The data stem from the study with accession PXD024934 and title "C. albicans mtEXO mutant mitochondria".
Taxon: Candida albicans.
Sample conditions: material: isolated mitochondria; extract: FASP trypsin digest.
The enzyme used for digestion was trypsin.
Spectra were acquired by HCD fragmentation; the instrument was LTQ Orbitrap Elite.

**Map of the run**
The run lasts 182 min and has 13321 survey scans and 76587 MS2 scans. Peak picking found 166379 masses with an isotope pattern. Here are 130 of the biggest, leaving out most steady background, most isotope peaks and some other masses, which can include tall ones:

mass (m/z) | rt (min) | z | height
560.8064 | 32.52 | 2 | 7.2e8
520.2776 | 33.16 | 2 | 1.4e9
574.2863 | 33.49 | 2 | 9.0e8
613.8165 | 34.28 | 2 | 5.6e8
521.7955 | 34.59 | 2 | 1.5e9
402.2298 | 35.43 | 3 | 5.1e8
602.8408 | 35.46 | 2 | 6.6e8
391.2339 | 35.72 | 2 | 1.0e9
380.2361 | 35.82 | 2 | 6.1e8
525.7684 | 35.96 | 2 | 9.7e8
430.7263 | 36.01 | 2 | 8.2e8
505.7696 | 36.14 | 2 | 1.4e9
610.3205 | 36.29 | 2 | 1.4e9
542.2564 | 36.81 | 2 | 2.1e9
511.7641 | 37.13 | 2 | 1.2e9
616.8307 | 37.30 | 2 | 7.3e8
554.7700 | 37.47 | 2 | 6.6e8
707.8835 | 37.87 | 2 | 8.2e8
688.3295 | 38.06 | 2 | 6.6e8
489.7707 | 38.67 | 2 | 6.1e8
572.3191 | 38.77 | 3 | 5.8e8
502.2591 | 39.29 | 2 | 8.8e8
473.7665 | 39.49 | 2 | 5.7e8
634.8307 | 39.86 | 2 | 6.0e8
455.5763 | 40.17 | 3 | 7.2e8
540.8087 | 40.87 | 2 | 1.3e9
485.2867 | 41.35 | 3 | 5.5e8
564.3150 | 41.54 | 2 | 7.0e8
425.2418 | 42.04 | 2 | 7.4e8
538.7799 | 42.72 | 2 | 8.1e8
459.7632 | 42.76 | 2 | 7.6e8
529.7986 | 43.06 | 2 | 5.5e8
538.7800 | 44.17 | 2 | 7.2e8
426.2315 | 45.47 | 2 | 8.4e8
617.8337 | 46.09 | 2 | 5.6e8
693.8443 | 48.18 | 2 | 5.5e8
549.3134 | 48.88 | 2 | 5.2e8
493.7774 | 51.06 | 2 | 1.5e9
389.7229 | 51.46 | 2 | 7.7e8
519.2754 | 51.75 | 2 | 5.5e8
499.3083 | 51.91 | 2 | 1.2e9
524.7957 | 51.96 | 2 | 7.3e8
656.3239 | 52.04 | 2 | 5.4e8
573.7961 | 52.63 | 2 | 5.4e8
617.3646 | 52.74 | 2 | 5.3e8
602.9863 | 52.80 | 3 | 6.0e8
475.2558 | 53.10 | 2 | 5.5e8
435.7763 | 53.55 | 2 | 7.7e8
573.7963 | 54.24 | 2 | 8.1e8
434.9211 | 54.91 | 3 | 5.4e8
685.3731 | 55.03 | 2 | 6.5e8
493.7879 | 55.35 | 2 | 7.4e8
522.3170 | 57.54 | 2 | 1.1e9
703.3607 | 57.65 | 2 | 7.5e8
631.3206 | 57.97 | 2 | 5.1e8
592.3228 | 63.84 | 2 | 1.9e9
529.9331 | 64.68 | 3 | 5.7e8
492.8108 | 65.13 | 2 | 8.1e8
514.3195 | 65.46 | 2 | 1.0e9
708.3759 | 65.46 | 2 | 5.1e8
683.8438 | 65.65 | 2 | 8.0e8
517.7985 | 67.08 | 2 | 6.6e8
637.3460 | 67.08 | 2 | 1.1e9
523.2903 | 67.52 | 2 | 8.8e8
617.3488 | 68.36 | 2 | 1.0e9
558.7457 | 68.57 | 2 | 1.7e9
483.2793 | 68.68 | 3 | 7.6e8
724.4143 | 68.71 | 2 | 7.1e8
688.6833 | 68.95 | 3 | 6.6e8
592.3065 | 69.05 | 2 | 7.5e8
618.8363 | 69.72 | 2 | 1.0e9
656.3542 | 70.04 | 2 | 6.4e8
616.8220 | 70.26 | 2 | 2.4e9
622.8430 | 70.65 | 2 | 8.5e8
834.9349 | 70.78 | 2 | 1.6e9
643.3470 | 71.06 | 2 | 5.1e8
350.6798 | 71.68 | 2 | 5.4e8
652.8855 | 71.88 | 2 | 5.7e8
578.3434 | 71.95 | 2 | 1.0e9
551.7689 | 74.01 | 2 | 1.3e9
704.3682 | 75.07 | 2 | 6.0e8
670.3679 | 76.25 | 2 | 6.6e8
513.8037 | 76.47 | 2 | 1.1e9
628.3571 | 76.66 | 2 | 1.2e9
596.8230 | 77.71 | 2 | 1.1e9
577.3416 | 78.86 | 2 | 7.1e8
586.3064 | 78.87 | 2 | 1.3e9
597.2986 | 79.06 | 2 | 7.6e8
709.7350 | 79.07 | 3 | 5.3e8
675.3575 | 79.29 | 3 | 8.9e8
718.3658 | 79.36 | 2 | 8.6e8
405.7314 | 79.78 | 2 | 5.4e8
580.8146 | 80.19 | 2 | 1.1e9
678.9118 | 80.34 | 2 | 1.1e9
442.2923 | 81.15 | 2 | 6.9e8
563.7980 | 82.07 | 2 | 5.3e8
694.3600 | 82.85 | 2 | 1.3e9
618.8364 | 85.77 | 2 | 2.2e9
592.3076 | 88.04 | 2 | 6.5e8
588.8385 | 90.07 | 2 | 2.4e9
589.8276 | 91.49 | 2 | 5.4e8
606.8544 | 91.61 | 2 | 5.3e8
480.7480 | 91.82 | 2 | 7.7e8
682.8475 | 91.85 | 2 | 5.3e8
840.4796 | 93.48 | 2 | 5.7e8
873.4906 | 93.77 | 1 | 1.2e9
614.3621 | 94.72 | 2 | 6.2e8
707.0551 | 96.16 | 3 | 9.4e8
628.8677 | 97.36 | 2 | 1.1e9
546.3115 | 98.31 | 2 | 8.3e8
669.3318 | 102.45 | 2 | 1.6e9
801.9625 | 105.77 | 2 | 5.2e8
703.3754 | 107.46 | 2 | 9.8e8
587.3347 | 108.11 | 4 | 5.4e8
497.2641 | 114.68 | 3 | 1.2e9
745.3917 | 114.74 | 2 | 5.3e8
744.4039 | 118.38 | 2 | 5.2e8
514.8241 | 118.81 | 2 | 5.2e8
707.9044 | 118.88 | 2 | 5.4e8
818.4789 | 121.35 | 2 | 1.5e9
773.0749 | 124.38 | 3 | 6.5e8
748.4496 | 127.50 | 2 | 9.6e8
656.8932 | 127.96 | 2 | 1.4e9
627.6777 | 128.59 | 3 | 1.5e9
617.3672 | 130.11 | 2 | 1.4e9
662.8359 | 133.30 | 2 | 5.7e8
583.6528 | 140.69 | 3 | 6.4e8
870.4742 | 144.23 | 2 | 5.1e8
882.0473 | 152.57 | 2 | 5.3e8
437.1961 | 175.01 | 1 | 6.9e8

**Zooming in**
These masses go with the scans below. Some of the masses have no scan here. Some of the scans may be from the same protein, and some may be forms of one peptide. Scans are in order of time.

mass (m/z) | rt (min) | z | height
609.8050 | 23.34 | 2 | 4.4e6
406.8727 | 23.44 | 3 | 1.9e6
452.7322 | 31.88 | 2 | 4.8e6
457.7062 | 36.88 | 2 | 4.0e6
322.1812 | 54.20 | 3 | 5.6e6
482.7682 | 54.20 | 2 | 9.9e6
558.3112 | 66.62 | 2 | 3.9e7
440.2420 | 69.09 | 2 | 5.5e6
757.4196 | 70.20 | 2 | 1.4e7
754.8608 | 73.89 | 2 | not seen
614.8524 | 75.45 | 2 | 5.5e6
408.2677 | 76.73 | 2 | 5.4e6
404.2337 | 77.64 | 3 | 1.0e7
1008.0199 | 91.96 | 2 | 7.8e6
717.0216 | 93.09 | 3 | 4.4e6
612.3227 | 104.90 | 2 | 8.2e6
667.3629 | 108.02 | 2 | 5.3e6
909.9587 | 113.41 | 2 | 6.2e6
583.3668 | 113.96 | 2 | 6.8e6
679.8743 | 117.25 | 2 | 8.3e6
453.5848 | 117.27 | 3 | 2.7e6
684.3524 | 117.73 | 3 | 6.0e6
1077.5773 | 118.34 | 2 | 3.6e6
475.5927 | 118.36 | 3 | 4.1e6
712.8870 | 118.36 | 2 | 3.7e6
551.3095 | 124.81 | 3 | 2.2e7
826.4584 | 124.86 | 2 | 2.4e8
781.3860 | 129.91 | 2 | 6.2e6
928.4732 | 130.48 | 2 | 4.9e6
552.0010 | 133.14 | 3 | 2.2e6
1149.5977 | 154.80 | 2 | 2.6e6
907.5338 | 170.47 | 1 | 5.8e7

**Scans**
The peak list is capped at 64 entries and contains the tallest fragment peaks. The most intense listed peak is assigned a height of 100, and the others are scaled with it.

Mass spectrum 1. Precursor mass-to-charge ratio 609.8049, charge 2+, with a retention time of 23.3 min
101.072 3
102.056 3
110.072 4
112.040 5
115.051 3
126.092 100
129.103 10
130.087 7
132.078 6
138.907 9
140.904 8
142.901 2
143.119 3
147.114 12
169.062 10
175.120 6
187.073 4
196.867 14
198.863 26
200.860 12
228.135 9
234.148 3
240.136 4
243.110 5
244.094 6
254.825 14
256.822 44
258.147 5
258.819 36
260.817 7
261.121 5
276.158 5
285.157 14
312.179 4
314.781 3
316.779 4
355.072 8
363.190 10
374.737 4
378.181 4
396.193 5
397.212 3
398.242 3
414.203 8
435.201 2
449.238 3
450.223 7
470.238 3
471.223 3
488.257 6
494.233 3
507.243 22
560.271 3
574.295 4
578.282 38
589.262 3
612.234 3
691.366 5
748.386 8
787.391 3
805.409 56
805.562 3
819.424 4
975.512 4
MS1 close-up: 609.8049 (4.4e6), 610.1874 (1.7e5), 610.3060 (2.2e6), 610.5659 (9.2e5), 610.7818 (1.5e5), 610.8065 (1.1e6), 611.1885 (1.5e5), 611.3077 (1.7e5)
Proposed sequence: GDVQQLEHHR, probable, 90%
Peaks accounted for:
  101.072 Imm-Q
  102.056 Imm-E
  110.072 Imm-H
  175.120 y1+
  312.179 y2+
  449.238 y3+
  560.271 y4-H2O+
  578.282 y4+
  691.366 y5+
  819.424 y6+

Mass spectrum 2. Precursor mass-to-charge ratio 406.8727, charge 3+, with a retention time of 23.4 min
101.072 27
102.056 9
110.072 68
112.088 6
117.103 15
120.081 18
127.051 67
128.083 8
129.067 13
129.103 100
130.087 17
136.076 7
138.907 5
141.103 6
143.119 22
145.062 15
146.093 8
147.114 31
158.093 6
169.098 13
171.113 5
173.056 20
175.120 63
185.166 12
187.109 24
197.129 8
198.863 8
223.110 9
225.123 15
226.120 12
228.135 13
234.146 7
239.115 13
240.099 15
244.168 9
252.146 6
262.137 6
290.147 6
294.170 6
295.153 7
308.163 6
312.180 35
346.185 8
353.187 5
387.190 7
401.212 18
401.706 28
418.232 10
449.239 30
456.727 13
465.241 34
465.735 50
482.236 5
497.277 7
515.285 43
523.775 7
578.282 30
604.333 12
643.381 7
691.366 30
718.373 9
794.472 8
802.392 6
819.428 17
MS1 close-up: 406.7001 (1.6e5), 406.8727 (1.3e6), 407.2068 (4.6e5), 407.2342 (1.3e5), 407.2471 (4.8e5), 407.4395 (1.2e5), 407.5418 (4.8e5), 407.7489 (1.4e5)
Same neutral mass as scan 1, in a different charge state and at about the same time. Recurring here: that scan's y1+, y2+, y3+, y4+, y5+ and y6+.
Proposed sequence: GDVQQLEHHR, secure, 99%
Peaks accounted for:
  101.072 Imm-Q
  102.056 Imm-E
  110.072 Imm-H
  112.088 Imm-R-NH3
  145.062 a2+
  158.093 y1-NH3+
  173.056 b2+
  175.120 y1+
  225.123 y3++
  228.135 int VQ
  294.170 y2-H2O+
  295.153 y2-NH3+
  312.180 y2+
  346.185 y5++
  401.212 y6-H2O++
  401.706 y6-NH3++
  449.239 y3+
  465.241 y7-H2O++
  465.735 y7-NH3++
  523.775 y8++
  578.282 y4+
  691.366 y5+
  802.392 y6-NH3+
  819.428 y6+

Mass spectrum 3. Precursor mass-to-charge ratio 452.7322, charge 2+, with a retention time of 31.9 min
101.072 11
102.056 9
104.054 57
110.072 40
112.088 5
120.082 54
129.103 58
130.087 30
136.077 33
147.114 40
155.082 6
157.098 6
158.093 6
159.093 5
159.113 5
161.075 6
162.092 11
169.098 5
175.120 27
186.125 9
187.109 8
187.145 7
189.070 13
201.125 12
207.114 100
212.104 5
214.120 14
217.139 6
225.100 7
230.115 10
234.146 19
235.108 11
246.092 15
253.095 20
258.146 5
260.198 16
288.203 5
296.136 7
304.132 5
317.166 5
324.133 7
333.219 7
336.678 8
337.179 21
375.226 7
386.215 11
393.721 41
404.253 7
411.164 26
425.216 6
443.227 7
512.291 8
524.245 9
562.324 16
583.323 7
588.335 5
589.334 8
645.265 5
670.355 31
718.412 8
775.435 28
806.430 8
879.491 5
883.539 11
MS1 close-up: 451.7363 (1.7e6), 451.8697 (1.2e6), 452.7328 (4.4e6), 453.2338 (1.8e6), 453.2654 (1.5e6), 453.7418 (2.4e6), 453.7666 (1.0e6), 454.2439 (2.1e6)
Proposed sequence: SFSAHDLK, secure, 99%
Peaks accounted for:
  110.072 Imm-H
  120.082 Imm-F
  129.103 y1-H2O+
  130.087 y1-NH3+
  147.114 y1+
  207.114 a2+
  235.108 b2+
  260.198 y2+
  296.136 int SAH
  304.132 b3-H2O+
  324.133 int AHD
  375.226 y3+
  411.164 int SAHD
  512.291 y4+
  583.323 y5+
  645.265 b6+
  670.355 y6+

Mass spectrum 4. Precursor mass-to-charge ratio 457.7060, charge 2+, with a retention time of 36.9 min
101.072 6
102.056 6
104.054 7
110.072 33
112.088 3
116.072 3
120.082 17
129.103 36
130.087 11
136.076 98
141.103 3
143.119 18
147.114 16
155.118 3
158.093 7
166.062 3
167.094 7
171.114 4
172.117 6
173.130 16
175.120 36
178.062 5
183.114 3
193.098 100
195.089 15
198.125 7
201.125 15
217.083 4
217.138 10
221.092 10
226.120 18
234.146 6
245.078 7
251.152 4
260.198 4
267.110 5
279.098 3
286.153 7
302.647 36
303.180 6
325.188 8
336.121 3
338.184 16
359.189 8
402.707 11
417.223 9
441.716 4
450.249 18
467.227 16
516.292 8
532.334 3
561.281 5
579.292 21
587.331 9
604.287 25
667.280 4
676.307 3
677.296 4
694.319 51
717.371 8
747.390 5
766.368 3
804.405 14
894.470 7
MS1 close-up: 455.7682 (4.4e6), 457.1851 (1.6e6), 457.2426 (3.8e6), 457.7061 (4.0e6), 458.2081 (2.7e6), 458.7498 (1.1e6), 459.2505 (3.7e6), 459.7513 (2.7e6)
Proposed sequence: GYDEFQR, secure, 99%
Peaks accounted for:
  101.072 Imm-Q
  102.056 Imm-E
  112.088 Imm-R-NH3
  120.082 Imm-F
  136.076 Imm-Y
  158.093 y1-NH3+
  175.120 y1+
  193.098 a2+
  217.083 int DE-CO
  221.092 b2+
  245.078 int DE
  279.098 int YD
  286.153 y2-NH3+
  303.180 y2+
  336.121 b3+
  450.249 y3+
  561.281 y4-H2O+
  579.292 y4+
  676.307 y5-H2O+
  677.296 y5-NH3+
  694.319 y5+

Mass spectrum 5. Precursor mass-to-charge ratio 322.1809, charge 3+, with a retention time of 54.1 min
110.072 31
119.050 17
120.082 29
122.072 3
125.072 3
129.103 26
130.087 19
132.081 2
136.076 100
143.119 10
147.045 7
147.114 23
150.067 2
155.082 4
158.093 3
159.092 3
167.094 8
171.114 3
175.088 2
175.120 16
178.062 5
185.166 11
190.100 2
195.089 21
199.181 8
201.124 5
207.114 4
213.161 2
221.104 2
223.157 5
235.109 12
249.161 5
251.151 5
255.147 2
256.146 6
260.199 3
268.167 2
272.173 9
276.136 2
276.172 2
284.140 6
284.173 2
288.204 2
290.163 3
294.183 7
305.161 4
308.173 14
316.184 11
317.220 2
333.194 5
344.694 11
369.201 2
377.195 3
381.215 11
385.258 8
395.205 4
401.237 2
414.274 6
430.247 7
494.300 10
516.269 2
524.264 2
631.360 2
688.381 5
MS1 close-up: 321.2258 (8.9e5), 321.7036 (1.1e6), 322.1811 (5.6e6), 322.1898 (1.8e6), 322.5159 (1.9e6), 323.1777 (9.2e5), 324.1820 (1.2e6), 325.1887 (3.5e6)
Proposed sequence: YLGHISFK, secure, 99%
Peaks accounted for:
  110.072 Imm-H
  120.082 Imm-F
  129.103 y1-H2O+
  130.087 y1-NH3+
  136.076 Imm-Y
  143.119 int LG-CO
  147.114 y1+
  167.094 int GH-CO
  171.114 int LG
  195.089 int GH
  201.124 int IS
  207.114 int SF-CO
  223.157 int HI-CO
  235.109 int SF
  249.161 a2+
  251.151 int HI
  276.172 y2-H2O+
  294.183 y2+
  308.173 int LGH
  316.184 y5++
  344.694 y6++
  381.215 y3+
  395.205 int GHIS
  401.237 y7++
  494.300 y4+
  631.360 y5+
  688.381 y6+

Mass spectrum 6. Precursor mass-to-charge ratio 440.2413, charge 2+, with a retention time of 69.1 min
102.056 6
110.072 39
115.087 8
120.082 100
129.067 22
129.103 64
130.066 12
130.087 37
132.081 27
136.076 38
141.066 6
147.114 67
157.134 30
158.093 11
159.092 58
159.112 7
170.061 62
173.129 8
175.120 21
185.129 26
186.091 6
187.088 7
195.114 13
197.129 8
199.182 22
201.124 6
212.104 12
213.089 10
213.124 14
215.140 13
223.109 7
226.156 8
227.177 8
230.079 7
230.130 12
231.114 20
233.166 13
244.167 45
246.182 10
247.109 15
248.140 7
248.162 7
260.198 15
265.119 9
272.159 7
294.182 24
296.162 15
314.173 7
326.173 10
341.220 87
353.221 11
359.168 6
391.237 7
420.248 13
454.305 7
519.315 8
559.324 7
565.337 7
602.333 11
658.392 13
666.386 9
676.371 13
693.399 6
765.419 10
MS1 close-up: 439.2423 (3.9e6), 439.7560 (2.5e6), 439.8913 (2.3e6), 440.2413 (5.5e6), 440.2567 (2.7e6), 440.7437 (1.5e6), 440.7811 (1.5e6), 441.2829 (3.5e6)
Proposed sequence: WQSAIFK, probable, 95%
Peaks accounted for:
  120.082 Imm-F
  129.103 y1-H2O+
  130.087 y1-NH3+
  147.114 y1+
  159.092 Imm-W
  272.159 int SAI
  294.182 y2+
  565.337 y5+
  676.371 y6-NH3+
  693.399 y6+

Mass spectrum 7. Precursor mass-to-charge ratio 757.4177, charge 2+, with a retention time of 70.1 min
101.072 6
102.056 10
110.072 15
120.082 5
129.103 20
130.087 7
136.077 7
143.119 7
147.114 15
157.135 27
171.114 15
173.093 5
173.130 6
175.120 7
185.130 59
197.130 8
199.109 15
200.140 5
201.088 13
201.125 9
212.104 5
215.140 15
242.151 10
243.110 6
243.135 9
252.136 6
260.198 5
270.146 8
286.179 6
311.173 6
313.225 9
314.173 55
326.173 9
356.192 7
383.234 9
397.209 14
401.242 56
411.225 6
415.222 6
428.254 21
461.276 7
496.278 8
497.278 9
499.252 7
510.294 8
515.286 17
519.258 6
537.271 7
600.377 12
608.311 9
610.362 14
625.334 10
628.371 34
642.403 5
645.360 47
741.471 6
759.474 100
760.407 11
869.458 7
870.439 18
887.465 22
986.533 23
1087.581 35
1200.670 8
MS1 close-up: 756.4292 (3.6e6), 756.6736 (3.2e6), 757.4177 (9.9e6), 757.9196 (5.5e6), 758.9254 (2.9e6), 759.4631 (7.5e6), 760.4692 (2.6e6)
Proposed sequence: LAELTVQNPSSNLK, secure, 99%
Peaks accounted for:
  101.072 Imm-Q
  102.056 Imm-E
  129.103 y1-H2O+
  130.087 y1-NH3+
  147.114 y1+
  157.135 a2+
  185.130 b2+
  260.198 y2+
  286.179 a3+
  314.173 b3+
  415.222 int AELT
  461.276 y4+
  499.252 int PSSNL
  510.294 b5-H2O+
  645.360 y6+
  869.458 y8-H2O+
  870.439 y8-NH3+
  887.465 y8+
  986.533 y9+
  1087.581 y10+
  1200.670 y11+

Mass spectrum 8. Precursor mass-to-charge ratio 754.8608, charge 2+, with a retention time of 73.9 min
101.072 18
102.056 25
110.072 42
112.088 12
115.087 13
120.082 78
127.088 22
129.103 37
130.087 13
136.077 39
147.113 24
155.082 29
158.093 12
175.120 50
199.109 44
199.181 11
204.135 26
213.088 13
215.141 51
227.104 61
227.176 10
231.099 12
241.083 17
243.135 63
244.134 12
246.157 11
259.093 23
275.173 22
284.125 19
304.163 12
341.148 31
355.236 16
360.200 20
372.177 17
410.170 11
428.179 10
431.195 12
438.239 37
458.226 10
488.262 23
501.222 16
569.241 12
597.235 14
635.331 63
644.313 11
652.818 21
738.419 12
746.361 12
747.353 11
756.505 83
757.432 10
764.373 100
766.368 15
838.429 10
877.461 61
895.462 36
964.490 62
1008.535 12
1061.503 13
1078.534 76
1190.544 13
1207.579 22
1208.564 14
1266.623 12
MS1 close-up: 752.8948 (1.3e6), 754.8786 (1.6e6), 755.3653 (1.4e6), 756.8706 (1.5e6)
Proposed sequence: FGPENSIEFQNAR, secure, 99%
Peaks accounted for:
  101.072 Imm-Q
  102.056 Imm-E
  112.088 Imm-R-NH3
  120.082 Imm-F
  158.093 y1-NH3+
  175.120 y1+
  246.157 y2+
  284.125 int GPE
  341.148 int PEN
  360.200 y3+
  428.179 int PENS
  431.195 b4+
  488.262 y4+
  635.331 y5+
  652.818 y11++
  747.353 y6-NH3+
  764.373 y6+
  877.461 y7+
  964.490 y8+
  1061.503 y9-NH3+
  1078.534 y9+
  1190.544 y10-NH3+
  1207.579 y10+

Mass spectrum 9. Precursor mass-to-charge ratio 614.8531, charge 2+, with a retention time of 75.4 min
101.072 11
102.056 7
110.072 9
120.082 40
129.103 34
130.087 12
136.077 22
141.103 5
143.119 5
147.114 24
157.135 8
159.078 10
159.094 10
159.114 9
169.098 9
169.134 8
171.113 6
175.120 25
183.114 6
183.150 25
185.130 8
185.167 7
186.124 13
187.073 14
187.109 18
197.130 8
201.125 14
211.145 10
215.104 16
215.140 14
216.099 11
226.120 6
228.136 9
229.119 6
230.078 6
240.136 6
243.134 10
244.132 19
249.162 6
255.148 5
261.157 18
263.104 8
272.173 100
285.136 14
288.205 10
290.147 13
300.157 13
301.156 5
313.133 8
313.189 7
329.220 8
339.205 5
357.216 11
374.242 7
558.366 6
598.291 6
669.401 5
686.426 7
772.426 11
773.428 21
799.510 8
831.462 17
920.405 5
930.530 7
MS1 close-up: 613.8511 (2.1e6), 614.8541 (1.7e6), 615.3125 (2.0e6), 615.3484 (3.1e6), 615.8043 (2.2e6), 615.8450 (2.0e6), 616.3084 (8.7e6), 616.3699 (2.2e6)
Proposed sequence: VDSQIQALINK, secure, 99%
Peaks accounted for:
  101.072 Imm-Q
  129.103 y1-H2O+
  130.087 y1-NH3+
  147.114 y1+
  187.109 a2+
  215.104 b2+
  244.132 y2-NH3+
  261.157 y2+
  357.216 y3-NH3+
  374.242 y3+
  558.366 y5+
  669.401 y6-NH3+
  686.426 y6+
  799.510 y7+

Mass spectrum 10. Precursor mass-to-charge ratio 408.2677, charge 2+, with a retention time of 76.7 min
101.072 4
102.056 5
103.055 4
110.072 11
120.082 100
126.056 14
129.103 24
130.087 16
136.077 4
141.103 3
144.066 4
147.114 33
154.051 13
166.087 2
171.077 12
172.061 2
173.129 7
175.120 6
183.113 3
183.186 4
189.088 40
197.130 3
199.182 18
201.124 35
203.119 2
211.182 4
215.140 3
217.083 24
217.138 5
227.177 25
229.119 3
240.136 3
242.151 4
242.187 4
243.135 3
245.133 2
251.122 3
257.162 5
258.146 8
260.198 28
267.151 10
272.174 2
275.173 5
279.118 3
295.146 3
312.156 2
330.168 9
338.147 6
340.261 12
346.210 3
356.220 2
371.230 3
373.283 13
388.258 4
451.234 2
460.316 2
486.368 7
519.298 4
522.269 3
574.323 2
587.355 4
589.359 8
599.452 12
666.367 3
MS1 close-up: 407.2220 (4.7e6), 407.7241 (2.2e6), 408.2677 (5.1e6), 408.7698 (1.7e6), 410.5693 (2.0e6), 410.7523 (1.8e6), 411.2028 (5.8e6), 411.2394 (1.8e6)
Proposed sequence: SELILLK, secure, 98%
Peaks accounted for:
  102.056 Imm-E
  129.103 y1-H2O+
  130.087 y1-NH3+
  147.114 y1+
  189.088 a2+
  217.083 b2+
  242.187 y2-H2O+
  260.198 y2+
  312.156 b3-H2O+
  330.168 b3+
  340.261 int LIL
  356.220 int ELI
  373.283 y3+
  486.368 y4+
  599.452 y5+

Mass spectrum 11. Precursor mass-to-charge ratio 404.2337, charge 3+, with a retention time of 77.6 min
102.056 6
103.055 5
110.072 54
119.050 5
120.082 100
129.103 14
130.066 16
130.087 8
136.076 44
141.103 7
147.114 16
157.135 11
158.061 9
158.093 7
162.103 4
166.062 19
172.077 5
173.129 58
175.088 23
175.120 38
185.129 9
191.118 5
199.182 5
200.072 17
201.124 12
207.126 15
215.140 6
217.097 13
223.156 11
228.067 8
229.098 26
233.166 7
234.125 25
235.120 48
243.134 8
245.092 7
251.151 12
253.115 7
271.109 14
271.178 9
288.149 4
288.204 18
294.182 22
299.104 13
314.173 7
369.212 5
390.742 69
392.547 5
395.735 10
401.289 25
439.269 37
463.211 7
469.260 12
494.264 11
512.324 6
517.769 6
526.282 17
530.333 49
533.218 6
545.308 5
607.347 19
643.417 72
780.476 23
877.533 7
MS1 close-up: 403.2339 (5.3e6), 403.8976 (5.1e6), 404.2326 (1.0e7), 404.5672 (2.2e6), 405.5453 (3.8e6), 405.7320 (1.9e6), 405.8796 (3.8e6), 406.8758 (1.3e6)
Proposed sequence: NFAPHLEIIR via the M+1 peak, secure, 99%
Peaks accounted for:
  102.056 Imm-E
  110.072 Imm-H
  120.082 Imm-F
  158.093 y1-NH3+
  175.120 y1+
  207.126 int PH-CO
  215.140 int LE-CO
  223.156 int HL-CO
  234.125 a2+
  235.120 int PH
  243.134 int LE
  245.092 b2-NH3+
  251.151 int HL
  271.178 y2-NH3+
  288.204 y2+
  390.742 y6++
  401.289 y3+
  439.269 y7++
  512.324 y4-H2O+
  530.333 y4+
  643.417 y5+
  780.476 y6+
  877.533 y7+

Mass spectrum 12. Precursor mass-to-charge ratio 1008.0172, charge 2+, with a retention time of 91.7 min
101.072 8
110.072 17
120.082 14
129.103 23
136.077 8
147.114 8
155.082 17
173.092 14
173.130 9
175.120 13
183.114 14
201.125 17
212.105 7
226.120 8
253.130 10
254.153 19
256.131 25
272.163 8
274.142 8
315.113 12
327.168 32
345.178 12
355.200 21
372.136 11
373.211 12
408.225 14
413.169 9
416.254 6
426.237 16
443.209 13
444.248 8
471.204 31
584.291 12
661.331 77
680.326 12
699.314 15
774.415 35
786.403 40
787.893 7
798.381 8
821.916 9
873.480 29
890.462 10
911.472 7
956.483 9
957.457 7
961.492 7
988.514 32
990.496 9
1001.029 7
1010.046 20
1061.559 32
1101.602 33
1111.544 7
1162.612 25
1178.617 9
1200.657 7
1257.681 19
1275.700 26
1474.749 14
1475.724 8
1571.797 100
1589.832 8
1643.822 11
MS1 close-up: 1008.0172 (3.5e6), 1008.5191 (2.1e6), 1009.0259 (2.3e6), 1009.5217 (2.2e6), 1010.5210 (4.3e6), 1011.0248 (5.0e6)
Proposed sequence: VTATAPGC[Carbamidomethyl]GVIDVLPNSTSR, secure, 99%
Peaks accounted for:
  155.082 int PG
  173.092 int TA
  173.130 a2+
  175.120 y1+
  183.114 b2-H2O+
  201.125 b2+
  212.105 int PN
  226.120 int APG
  254.153 b3-H2O+
  256.131 int TAT-H2O
  272.163 b3+
  274.142 int TAT
  315.113 int PGC[Carbamidomethyl]
  327.168 int TAPG
  345.178 int TATA
  355.200 b4-H2O+
  372.136 int PGC[Carbamidomethyl]G
  373.211 b4+
  416.254 a5+
  426.237 b5-H2O+
  444.248 b5+
  471.204 int PGC[Carbamidomethyl]GV
  584.291 int PGC[Carbamidomethyl]GVI
  661.331 y6+
  774.415 y7+
  786.403 y15++
  821.916 y16++
  873.480 y8+
  988.514 y9+
  1101.602 y10+
  1200.657 y11+
  1257.681 y12+
  1474.749 y14+
  1571.797 y15+

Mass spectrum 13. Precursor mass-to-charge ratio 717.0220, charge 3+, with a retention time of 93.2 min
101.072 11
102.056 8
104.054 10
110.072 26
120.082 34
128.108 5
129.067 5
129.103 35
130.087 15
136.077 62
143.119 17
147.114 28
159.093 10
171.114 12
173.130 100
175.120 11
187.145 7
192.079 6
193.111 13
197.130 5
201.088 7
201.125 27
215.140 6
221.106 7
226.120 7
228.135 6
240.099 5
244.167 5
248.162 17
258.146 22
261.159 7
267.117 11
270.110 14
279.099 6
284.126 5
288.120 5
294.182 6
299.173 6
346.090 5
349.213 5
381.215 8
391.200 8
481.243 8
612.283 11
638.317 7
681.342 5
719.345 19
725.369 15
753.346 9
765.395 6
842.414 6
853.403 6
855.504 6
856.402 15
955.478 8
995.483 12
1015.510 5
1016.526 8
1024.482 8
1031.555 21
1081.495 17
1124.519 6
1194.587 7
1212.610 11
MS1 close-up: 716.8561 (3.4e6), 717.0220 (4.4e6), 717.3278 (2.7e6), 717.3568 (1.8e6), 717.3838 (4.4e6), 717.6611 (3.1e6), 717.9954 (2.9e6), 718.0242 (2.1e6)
Proposed sequence: LTHEMIMVLGGNDQTQSFK, secure, 99%
Peaks accounted for:
  101.072 Imm-Q
  102.056 Imm-E
  104.054 Imm-M
  110.072 Imm-H
  120.082 Imm-F
  129.103 y1-H2O+
  130.087 y1-NH3+
  147.114 y1+
  187.145 a2+
  197.130 b2-H2O+
  215.140 b2+
  228.135 int LGG
  294.182 y2+
  381.215 y3+
  481.243 b4+
  612.283 b5+
  638.317 y12-H2O++
  725.369 b6+
  853.403 y7+
  856.402 b7+
  955.478 b8+
  1024.482 y9+
  1081.495 y10+
  1194.587 y11+

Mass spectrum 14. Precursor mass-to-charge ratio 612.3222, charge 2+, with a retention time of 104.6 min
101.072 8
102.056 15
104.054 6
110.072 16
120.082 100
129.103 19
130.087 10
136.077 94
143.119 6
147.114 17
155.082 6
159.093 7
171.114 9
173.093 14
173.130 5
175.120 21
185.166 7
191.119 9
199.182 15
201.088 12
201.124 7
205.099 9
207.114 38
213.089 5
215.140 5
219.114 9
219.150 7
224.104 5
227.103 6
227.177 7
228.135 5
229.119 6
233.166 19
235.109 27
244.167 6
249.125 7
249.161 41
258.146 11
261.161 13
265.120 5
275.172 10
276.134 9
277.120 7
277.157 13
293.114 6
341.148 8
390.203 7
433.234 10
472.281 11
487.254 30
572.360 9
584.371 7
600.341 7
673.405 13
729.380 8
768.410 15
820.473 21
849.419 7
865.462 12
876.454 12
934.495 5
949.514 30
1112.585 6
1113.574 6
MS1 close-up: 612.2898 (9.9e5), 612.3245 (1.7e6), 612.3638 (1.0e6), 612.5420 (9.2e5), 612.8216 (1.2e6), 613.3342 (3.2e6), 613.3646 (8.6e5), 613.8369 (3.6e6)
Proposed sequence: AYLFELPDQK, secure, 99%
Peaks accounted for:
  101.072 Imm-Q
  102.056 Imm-E
  120.082 Imm-F
  129.103 y1-H2O+
  130.087 y1-NH3+
  136.077 Imm-Y
  147.114 y1+
  207.114 a2+
  213.089 int PD
  233.166 int LF-CO
  235.109 b2+
  249.125 int FE-CO
  249.161 int YL-CO
  258.146 y2-NH3+
  261.161 int LF
  275.172 y2+
  277.120 int FE
  277.157 int YL
  341.148 int PDQ
  390.203 y3+
  487.254 y4+
  600.341 y5+
  729.380 y6+
  876.454 y7+

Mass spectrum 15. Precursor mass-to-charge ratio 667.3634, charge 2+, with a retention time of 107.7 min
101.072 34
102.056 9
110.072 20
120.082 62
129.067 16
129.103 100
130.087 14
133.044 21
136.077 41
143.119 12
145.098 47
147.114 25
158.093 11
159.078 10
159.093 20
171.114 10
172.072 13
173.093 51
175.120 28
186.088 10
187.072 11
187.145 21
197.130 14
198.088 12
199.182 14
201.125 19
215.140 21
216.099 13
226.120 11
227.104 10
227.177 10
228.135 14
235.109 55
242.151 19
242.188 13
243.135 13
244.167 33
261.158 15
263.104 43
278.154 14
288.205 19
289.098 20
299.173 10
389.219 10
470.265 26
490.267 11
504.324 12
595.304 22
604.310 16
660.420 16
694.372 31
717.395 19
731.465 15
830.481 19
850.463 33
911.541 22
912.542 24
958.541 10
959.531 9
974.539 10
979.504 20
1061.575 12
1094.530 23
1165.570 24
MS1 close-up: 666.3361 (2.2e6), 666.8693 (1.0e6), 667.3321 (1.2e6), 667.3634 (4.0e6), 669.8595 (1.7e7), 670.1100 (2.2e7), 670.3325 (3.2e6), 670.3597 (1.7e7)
Proposed sequence: DFIQLINTGANK, secure, 99%
Peaks accounted for:
  101.072 Imm-Q
  120.082 Imm-F
  129.103 y1-H2O+
  130.087 y1-NH3+
  147.114 y1+
  235.109 a2+
  261.158 y2+
  263.104 b2+
  389.219 y4+
  490.267 y5+
  604.310 y6+
  717.395 y7+
  830.481 y8+
  958.541 y9+

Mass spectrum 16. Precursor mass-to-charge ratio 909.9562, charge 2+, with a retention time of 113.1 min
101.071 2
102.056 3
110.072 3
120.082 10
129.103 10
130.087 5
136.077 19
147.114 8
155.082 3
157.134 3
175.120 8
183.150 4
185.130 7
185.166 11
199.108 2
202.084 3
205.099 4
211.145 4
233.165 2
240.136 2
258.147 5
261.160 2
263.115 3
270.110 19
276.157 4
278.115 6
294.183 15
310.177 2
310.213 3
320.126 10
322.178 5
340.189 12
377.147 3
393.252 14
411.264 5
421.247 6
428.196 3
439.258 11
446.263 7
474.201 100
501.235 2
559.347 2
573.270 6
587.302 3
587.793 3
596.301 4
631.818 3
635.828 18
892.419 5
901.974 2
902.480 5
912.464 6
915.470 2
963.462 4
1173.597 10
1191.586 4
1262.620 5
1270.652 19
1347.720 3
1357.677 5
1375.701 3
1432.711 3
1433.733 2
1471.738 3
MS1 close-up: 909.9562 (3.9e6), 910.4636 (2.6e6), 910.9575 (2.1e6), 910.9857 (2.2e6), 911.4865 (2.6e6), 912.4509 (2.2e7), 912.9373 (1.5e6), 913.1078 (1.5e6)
Proposed sequence: IAYNSPPLASELSWDR, secure, 99%
Peaks accounted for:
  102.056 Imm-E
  136.077 Imm-Y
  157.134 a2+
  175.120 y1+
  185.130 b2+
  587.302 y10++
  635.828 y11++
  892.419 y7+
  963.462 y8+
  1173.597 y10+
  1270.652 y11+
  1357.677 y12+
  1471.738 y13+

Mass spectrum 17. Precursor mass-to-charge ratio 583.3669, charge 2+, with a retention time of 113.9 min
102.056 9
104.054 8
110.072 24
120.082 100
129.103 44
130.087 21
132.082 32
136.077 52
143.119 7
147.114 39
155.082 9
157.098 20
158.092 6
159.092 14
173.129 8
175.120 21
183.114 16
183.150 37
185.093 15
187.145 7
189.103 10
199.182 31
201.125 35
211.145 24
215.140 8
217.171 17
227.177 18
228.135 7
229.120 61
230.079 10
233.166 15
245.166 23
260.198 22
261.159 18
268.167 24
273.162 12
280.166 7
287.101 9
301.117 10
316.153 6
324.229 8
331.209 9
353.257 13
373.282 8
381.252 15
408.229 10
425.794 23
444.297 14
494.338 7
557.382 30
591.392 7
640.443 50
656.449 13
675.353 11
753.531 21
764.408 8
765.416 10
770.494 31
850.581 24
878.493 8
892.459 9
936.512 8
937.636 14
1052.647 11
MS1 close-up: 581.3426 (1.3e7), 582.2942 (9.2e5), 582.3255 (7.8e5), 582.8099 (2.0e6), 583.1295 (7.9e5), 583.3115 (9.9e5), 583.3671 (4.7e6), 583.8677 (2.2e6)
Proposed sequence: IDSPIGPLILK, secure, 99%
Peaks accounted for:
  129.103 y1-H2O+
  130.087 y1-NH3+
  147.114 y1+
  201.125 a2+
  229.120 b2+
  260.198 y2+
  268.167 int PIG
  316.153 b3+
  324.229 int PLI
  373.282 y3+
  381.252 int IGPL
  425.794 y8++
  591.392 int PIGPLI
  640.443 y6+
  753.531 y7+
  850.581 y8+
  1052.647 y10+

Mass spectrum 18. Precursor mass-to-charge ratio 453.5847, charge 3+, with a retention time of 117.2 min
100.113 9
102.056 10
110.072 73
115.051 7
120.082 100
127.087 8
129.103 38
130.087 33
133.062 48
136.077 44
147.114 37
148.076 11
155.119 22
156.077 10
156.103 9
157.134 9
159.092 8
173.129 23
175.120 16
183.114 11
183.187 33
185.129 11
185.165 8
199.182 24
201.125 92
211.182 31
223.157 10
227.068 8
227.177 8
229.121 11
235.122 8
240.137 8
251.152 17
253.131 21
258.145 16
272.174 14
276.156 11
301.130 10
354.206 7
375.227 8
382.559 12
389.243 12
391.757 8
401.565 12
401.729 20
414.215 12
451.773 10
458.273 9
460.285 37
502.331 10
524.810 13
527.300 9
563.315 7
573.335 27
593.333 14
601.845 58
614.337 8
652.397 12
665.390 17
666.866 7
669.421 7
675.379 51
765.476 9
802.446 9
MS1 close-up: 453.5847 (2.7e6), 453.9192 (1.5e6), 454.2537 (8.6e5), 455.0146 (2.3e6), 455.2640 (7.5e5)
Proposed sequence: DQSLLHYILEK, secure, 99%
Peaks accounted for:
  102.056 Imm-E
  110.072 Imm-H
  129.103 y1-H2O+
  130.087 y1-NH3+
  136.077 Imm-Y
  147.114 y1+
  227.068 b2-NH3+
  258.145 y2-H2O+
  276.156 y2+
  389.243 y3+
  401.729 y6++
  414.215 int LHY
  458.273 y7++
  502.331 y4+
  527.300 int LLHY
  665.390 y5+
  802.446 y6+

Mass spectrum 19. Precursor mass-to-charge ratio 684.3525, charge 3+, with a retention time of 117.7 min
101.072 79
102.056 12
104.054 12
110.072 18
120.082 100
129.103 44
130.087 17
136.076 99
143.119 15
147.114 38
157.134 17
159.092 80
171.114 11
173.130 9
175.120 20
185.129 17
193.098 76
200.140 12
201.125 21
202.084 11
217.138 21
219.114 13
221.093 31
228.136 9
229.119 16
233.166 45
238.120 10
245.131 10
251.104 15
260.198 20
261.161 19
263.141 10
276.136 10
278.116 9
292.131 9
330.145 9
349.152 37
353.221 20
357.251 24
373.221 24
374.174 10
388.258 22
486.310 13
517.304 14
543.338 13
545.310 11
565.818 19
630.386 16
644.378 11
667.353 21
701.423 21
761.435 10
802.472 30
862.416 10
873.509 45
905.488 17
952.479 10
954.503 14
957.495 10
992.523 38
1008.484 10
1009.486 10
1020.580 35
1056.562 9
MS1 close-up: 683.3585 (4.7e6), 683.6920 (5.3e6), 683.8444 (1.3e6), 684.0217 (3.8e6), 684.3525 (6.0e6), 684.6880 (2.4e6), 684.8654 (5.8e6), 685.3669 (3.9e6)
Proposed sequence: LFASN[Deamidated]FEATLNQSDHLLK via the M+2 peak, uncertain, 50%
Peaks accounted for:
  101.072 Imm-Q
  102.056 Imm-E
  110.072 Imm-H
  120.082 Imm-F
  129.103 y1-H2O+
  130.087 y1-NH3+
  147.114 y1+
  233.166 a2+
  260.198 y2+
  261.161 b2+
  954.503 y8+

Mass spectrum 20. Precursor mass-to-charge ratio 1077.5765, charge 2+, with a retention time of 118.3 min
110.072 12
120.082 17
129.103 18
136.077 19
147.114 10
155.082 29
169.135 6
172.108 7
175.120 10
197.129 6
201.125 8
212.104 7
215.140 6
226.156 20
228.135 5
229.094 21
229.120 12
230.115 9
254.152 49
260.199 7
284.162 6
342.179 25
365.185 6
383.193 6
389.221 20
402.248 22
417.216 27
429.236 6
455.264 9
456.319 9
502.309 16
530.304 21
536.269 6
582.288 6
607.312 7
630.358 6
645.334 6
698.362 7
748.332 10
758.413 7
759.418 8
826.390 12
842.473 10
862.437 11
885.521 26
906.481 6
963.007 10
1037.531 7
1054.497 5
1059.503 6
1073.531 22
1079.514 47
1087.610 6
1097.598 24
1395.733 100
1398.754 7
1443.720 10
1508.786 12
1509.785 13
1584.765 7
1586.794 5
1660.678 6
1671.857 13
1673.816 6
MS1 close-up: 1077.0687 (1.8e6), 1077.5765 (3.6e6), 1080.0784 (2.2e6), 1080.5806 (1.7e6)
Proposed sequence: VEPGVYLPSNPDGVVIDINR via the M+1 peak, secure, 99%
Peaks accounted for:
  136.077 Imm-Y
  175.120 y1+
  201.125 a2+
  229.120 b2+
  254.152 int PGV
  365.185 b4-H2O+
  383.193 b4+
  402.248 y3+
  417.216 int PGVY
  630.358 y5+
  645.334 b6+
  698.362 y13++
  758.413 b7+
  759.418 b7+ isotope
  885.521 y8+
  963.007 y18++
  1097.598 y10+
  1395.733 y13+
  1508.786 y14+
  1509.785 y14+ isotope
  1671.857 y15+

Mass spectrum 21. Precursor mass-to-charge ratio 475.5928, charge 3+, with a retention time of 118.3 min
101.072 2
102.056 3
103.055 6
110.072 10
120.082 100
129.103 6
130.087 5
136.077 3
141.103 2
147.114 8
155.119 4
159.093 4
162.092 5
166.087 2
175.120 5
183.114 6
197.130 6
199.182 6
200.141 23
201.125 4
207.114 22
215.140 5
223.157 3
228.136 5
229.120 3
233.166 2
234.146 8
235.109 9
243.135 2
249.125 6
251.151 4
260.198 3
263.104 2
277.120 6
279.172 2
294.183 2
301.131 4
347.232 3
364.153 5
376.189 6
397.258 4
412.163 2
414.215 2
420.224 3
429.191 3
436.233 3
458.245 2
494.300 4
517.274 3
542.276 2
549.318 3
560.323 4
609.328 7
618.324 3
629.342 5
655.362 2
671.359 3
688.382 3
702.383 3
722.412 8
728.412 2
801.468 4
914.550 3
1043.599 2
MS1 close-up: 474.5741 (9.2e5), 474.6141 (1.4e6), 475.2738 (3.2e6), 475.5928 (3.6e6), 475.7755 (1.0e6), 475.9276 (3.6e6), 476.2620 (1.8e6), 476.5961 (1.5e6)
Proposed sequence: FSFELLQYHIK, secure, 99%
Peaks accounted for:
  101.072 Imm-Q
  102.056 Imm-E
  110.072 Imm-H
  120.082 Imm-F
  129.103 y1-H2O+
  130.087 y1-NH3+
  136.077 Imm-Y
  147.114 y1+
  207.114 a2+
  215.140 int EL-CO
  223.157 int HI-CO
  235.109 b2+
  243.135 int EL
  249.125 int FE-CO
  251.151 int HI
  260.198 y2+
  277.120 int FE
  301.131 int YH
  364.153 int SFE
  397.258 y3+
  414.215 int YHI
  429.191 int QYH
  542.276 int LQYH
  560.323 y4+
  671.359 y5-NH3+
  688.382 y5+
  801.468 y6+
  914.550 y7+
  1043.599 y8+
Looks chimeric with: FIRPDVFLNFR, charge 3, m/z 475.27; its peaks: y1+ 175.120, y3+ 436.233, y4+ 549.318, b5+ 629.342, b6+ 728.412

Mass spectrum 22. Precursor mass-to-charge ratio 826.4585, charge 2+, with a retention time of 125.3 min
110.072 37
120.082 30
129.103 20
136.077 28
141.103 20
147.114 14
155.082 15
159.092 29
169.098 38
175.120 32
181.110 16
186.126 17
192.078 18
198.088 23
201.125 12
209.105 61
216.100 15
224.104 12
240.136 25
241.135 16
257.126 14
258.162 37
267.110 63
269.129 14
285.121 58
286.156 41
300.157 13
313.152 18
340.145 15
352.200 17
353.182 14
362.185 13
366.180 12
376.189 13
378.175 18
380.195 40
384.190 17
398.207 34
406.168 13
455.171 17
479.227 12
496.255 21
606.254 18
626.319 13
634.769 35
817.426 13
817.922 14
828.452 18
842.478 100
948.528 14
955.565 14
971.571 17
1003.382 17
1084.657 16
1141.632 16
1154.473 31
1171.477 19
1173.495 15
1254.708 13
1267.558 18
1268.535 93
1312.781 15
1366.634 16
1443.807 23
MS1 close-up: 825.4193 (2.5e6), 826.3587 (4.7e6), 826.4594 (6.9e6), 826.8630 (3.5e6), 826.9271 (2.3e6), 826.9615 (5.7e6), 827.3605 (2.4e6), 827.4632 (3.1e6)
Proposed sequence: AHMDIINNLTGLALR, probable, 90%
Peaks accounted for:
  110.072 Imm-H
  175.120 y1+
  181.110 a2+
  209.105 b2+
  340.145 b3+
  455.171 b4+
  971.571 y9+
  1084.657 y10+
  1312.781 y12+
  1443.807 y13+

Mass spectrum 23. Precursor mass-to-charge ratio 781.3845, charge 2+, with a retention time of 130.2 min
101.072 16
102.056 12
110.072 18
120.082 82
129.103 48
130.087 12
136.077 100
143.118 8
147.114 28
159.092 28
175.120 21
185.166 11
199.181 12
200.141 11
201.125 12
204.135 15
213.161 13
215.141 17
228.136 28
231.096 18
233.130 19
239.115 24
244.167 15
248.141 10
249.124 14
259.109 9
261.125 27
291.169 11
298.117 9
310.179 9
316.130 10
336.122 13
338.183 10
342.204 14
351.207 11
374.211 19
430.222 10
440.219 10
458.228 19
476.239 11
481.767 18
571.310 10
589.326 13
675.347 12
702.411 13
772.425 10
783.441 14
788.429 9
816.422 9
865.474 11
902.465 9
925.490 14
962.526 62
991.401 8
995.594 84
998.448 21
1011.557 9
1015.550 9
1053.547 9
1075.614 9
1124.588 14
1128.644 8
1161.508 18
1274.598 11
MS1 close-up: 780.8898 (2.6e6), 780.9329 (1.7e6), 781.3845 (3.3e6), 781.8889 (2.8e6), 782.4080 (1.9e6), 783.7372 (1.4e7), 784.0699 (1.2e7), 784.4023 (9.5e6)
Proposed sequence: EFGFFNEVTSISGK, uncertain, 60%
Peaks accounted for:
  102.056 a1+
  120.082 Imm-F
  129.103 y1-H2O+
  130.087 y1-NH3+
  147.114 y1+
  204.135 y2+
  249.124 a2+
  259.109 b2-H2O+
  291.169 y3+
  316.130 b3-H2O+

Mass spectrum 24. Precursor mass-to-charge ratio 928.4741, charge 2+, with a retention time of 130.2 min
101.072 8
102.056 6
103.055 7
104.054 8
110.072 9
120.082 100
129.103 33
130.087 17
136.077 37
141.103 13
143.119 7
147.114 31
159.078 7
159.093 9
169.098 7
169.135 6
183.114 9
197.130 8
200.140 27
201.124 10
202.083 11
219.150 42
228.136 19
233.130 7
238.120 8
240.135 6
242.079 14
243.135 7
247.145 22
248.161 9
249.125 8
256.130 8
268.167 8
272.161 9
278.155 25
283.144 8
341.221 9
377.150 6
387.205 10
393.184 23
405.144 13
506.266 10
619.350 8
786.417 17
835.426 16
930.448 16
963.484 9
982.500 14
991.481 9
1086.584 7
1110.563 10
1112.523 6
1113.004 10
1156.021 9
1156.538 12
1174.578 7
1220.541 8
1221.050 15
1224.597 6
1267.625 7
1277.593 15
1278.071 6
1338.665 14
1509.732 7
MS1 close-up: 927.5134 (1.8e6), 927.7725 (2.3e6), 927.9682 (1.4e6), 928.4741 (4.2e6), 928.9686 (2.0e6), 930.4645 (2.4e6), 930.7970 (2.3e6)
Proposed sequence: FVTGLNNFQSELIDMK, secure, 99%
Peaks accounted for:
  101.072 Imm-Q
  102.056 Imm-E
  104.054 Imm-M
  120.082 Imm-F
  129.103 y1-H2O+
  130.087 y1-NH3+
  147.114 y1+
  219.150 a2+
  247.145 b2+
  272.161 int TGL
  278.155 y2+
  387.205 b4-H2O+
  393.184 y3+
  506.266 y4+
  619.350 y5+
  835.426 y7+
  963.484 y8+
  1110.563 y9+
  1224.597 y10+

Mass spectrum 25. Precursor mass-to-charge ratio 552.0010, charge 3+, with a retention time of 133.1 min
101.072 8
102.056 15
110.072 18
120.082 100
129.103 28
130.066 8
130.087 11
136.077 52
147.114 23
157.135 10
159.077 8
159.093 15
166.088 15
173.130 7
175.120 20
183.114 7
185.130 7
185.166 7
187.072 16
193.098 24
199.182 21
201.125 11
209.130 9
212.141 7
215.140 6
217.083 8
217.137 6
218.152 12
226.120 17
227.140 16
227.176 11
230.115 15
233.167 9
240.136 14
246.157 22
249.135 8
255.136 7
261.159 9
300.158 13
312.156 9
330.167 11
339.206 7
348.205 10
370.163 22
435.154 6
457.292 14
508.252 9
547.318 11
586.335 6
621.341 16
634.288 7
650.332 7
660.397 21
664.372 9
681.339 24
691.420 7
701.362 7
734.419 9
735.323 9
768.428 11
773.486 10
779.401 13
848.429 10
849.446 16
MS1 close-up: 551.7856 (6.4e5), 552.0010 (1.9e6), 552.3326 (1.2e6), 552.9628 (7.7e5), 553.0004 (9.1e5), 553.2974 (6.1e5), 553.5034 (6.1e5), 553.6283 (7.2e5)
Proposed sequence: DKPQLSVLLLSEIAK, probable, 90%
Peaks accounted for:
  101.072 Imm-Q
  102.056 Imm-E
  129.103 y1-H2O+
  130.087 y1-NH3+
  147.114 y1+
  201.125 y2-NH3+
  218.152 y2+
  226.120 b2-H2O+
  547.318 y5+
  660.397 y6+
  768.428 b7+
  773.486 y7+

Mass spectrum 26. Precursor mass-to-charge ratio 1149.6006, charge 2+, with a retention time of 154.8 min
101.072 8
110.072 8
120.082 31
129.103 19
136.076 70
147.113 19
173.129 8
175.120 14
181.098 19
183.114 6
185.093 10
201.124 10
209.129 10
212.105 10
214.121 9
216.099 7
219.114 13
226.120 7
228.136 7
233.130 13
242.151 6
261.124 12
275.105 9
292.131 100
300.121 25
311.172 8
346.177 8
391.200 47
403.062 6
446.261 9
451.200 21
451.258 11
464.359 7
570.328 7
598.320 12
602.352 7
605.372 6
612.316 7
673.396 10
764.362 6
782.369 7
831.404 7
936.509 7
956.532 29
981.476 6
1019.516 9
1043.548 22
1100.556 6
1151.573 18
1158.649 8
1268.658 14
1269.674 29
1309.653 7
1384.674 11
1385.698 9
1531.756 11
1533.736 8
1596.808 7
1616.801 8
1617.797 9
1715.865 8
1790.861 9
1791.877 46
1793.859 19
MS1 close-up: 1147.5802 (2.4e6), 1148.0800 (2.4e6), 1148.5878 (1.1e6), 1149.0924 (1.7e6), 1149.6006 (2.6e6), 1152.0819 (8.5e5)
Proposed sequence: FAYSIVSNSATISPWNLLGEK via the M+1 peak, favoured, 80% / FAYSIVSN[Deamidated]SATISPWNLLGEK, outside chance, 10%
Deamidation and a 13C precursor both add about 1 Da.
Peaks accounted for (top candidate):
  120.082 Imm-F
  129.103 y1-H2O+
  136.076 Imm-Y
  147.113 y1+
  219.114 b2+
  446.261 y4+
  451.200 b4-H2O+
  673.396 y6+
  956.532 y8+
  1043.548 y9+
  1616.801 y15+
  1617.797 y15+ isotope
  1715.865 y16+

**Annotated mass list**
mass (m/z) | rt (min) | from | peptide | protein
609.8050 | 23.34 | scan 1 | GDVQQLEHHR | STT4
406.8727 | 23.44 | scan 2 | GDVQQLEHHR | STT4
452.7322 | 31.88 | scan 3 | SFSAHDLK | STT4
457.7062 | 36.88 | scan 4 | GYDEFQR | STT4
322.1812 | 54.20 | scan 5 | YLGHISFK | STT4
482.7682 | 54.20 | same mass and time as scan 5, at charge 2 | YLGHISFK | STT4
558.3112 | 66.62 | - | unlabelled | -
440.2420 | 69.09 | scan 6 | WQSAIFK | STT4
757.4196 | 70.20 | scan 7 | LAELTVQNPSSNLK | STT4
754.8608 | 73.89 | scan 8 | FGPENSIEFQNAR | STT4
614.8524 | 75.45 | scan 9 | VDSQIQALINK | STT4
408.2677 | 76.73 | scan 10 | SELILLK | STT4
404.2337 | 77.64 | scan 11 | NFAPHLEIIR via the M+1 peak | STT4
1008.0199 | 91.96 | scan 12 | VTATAPGC[Carbamidomethyl]GVIDVLPNSTSR | STT4
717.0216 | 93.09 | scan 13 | LTHEMIMVLGGNDQTQSFK | STT4
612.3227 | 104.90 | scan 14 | AYLFELPDQK | STT4
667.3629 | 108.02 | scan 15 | DFIQLINTGANK | STT4
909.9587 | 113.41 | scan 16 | IAYNSPPLASELSWDR | STT4
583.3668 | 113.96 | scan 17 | IDSPIGPLILK | STT4
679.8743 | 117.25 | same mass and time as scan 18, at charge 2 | DQSLLHYILEK | STT4
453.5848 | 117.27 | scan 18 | DQSLLHYILEK | STT4
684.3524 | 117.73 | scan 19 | LFASN[Deamidated]FEATLNQSDHLLK via the M+2 peak (uncertain) | STT4, if the peptide is right
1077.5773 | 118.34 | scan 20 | VEPGVYLPSNPDGVVIDINR via the M+1 peak | STT4
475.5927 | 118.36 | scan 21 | FSFELLQYHIK | STT4
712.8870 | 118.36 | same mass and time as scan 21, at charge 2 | FSFELLQYHIK | STT4
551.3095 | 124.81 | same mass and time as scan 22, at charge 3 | AHMDIINNLTGLALR | STT4
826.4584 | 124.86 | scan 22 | AHMDIINNLTGLALR | STT4
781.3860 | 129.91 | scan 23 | EFGFFNEVTSISGK (uncertain) | STT4, if the peptide is right
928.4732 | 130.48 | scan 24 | FVTGLNNFQSELIDMK | STT4
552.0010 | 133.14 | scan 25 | DKPQLSVLLLSEIAK | STT4
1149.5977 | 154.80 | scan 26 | FAYSIVSNSATISPWNLLGEK via the M+1 peak (uncertain) | STT4
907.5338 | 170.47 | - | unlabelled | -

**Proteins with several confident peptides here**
- Scans 1, 2, 3, 4, 5, 6, 7, 8, 9, 10, 11, 12, 13, 14, 15, 16, 17, 18, 20, 21, 22, 24, 25 and 26: 23 peptides of 1-phosphatidylinositol 4-kinase (STT4, A0A1D8PTE0). These scans cover residues 19-32, 106-116, 119-149, 285-295, 322-336, 576-586, 659-668, 741-756, 837-844, 848-859, 1150-1164, 1211-1220, 1270-1280, 1318-1324, 1329-1344, 1559-1566, 1609-1628, 1669-1675, 1711-1730, 1749-1761, 1821-1839 and 1914-1920 of its 1927 residues. Scans 19 and 23 may belong here too.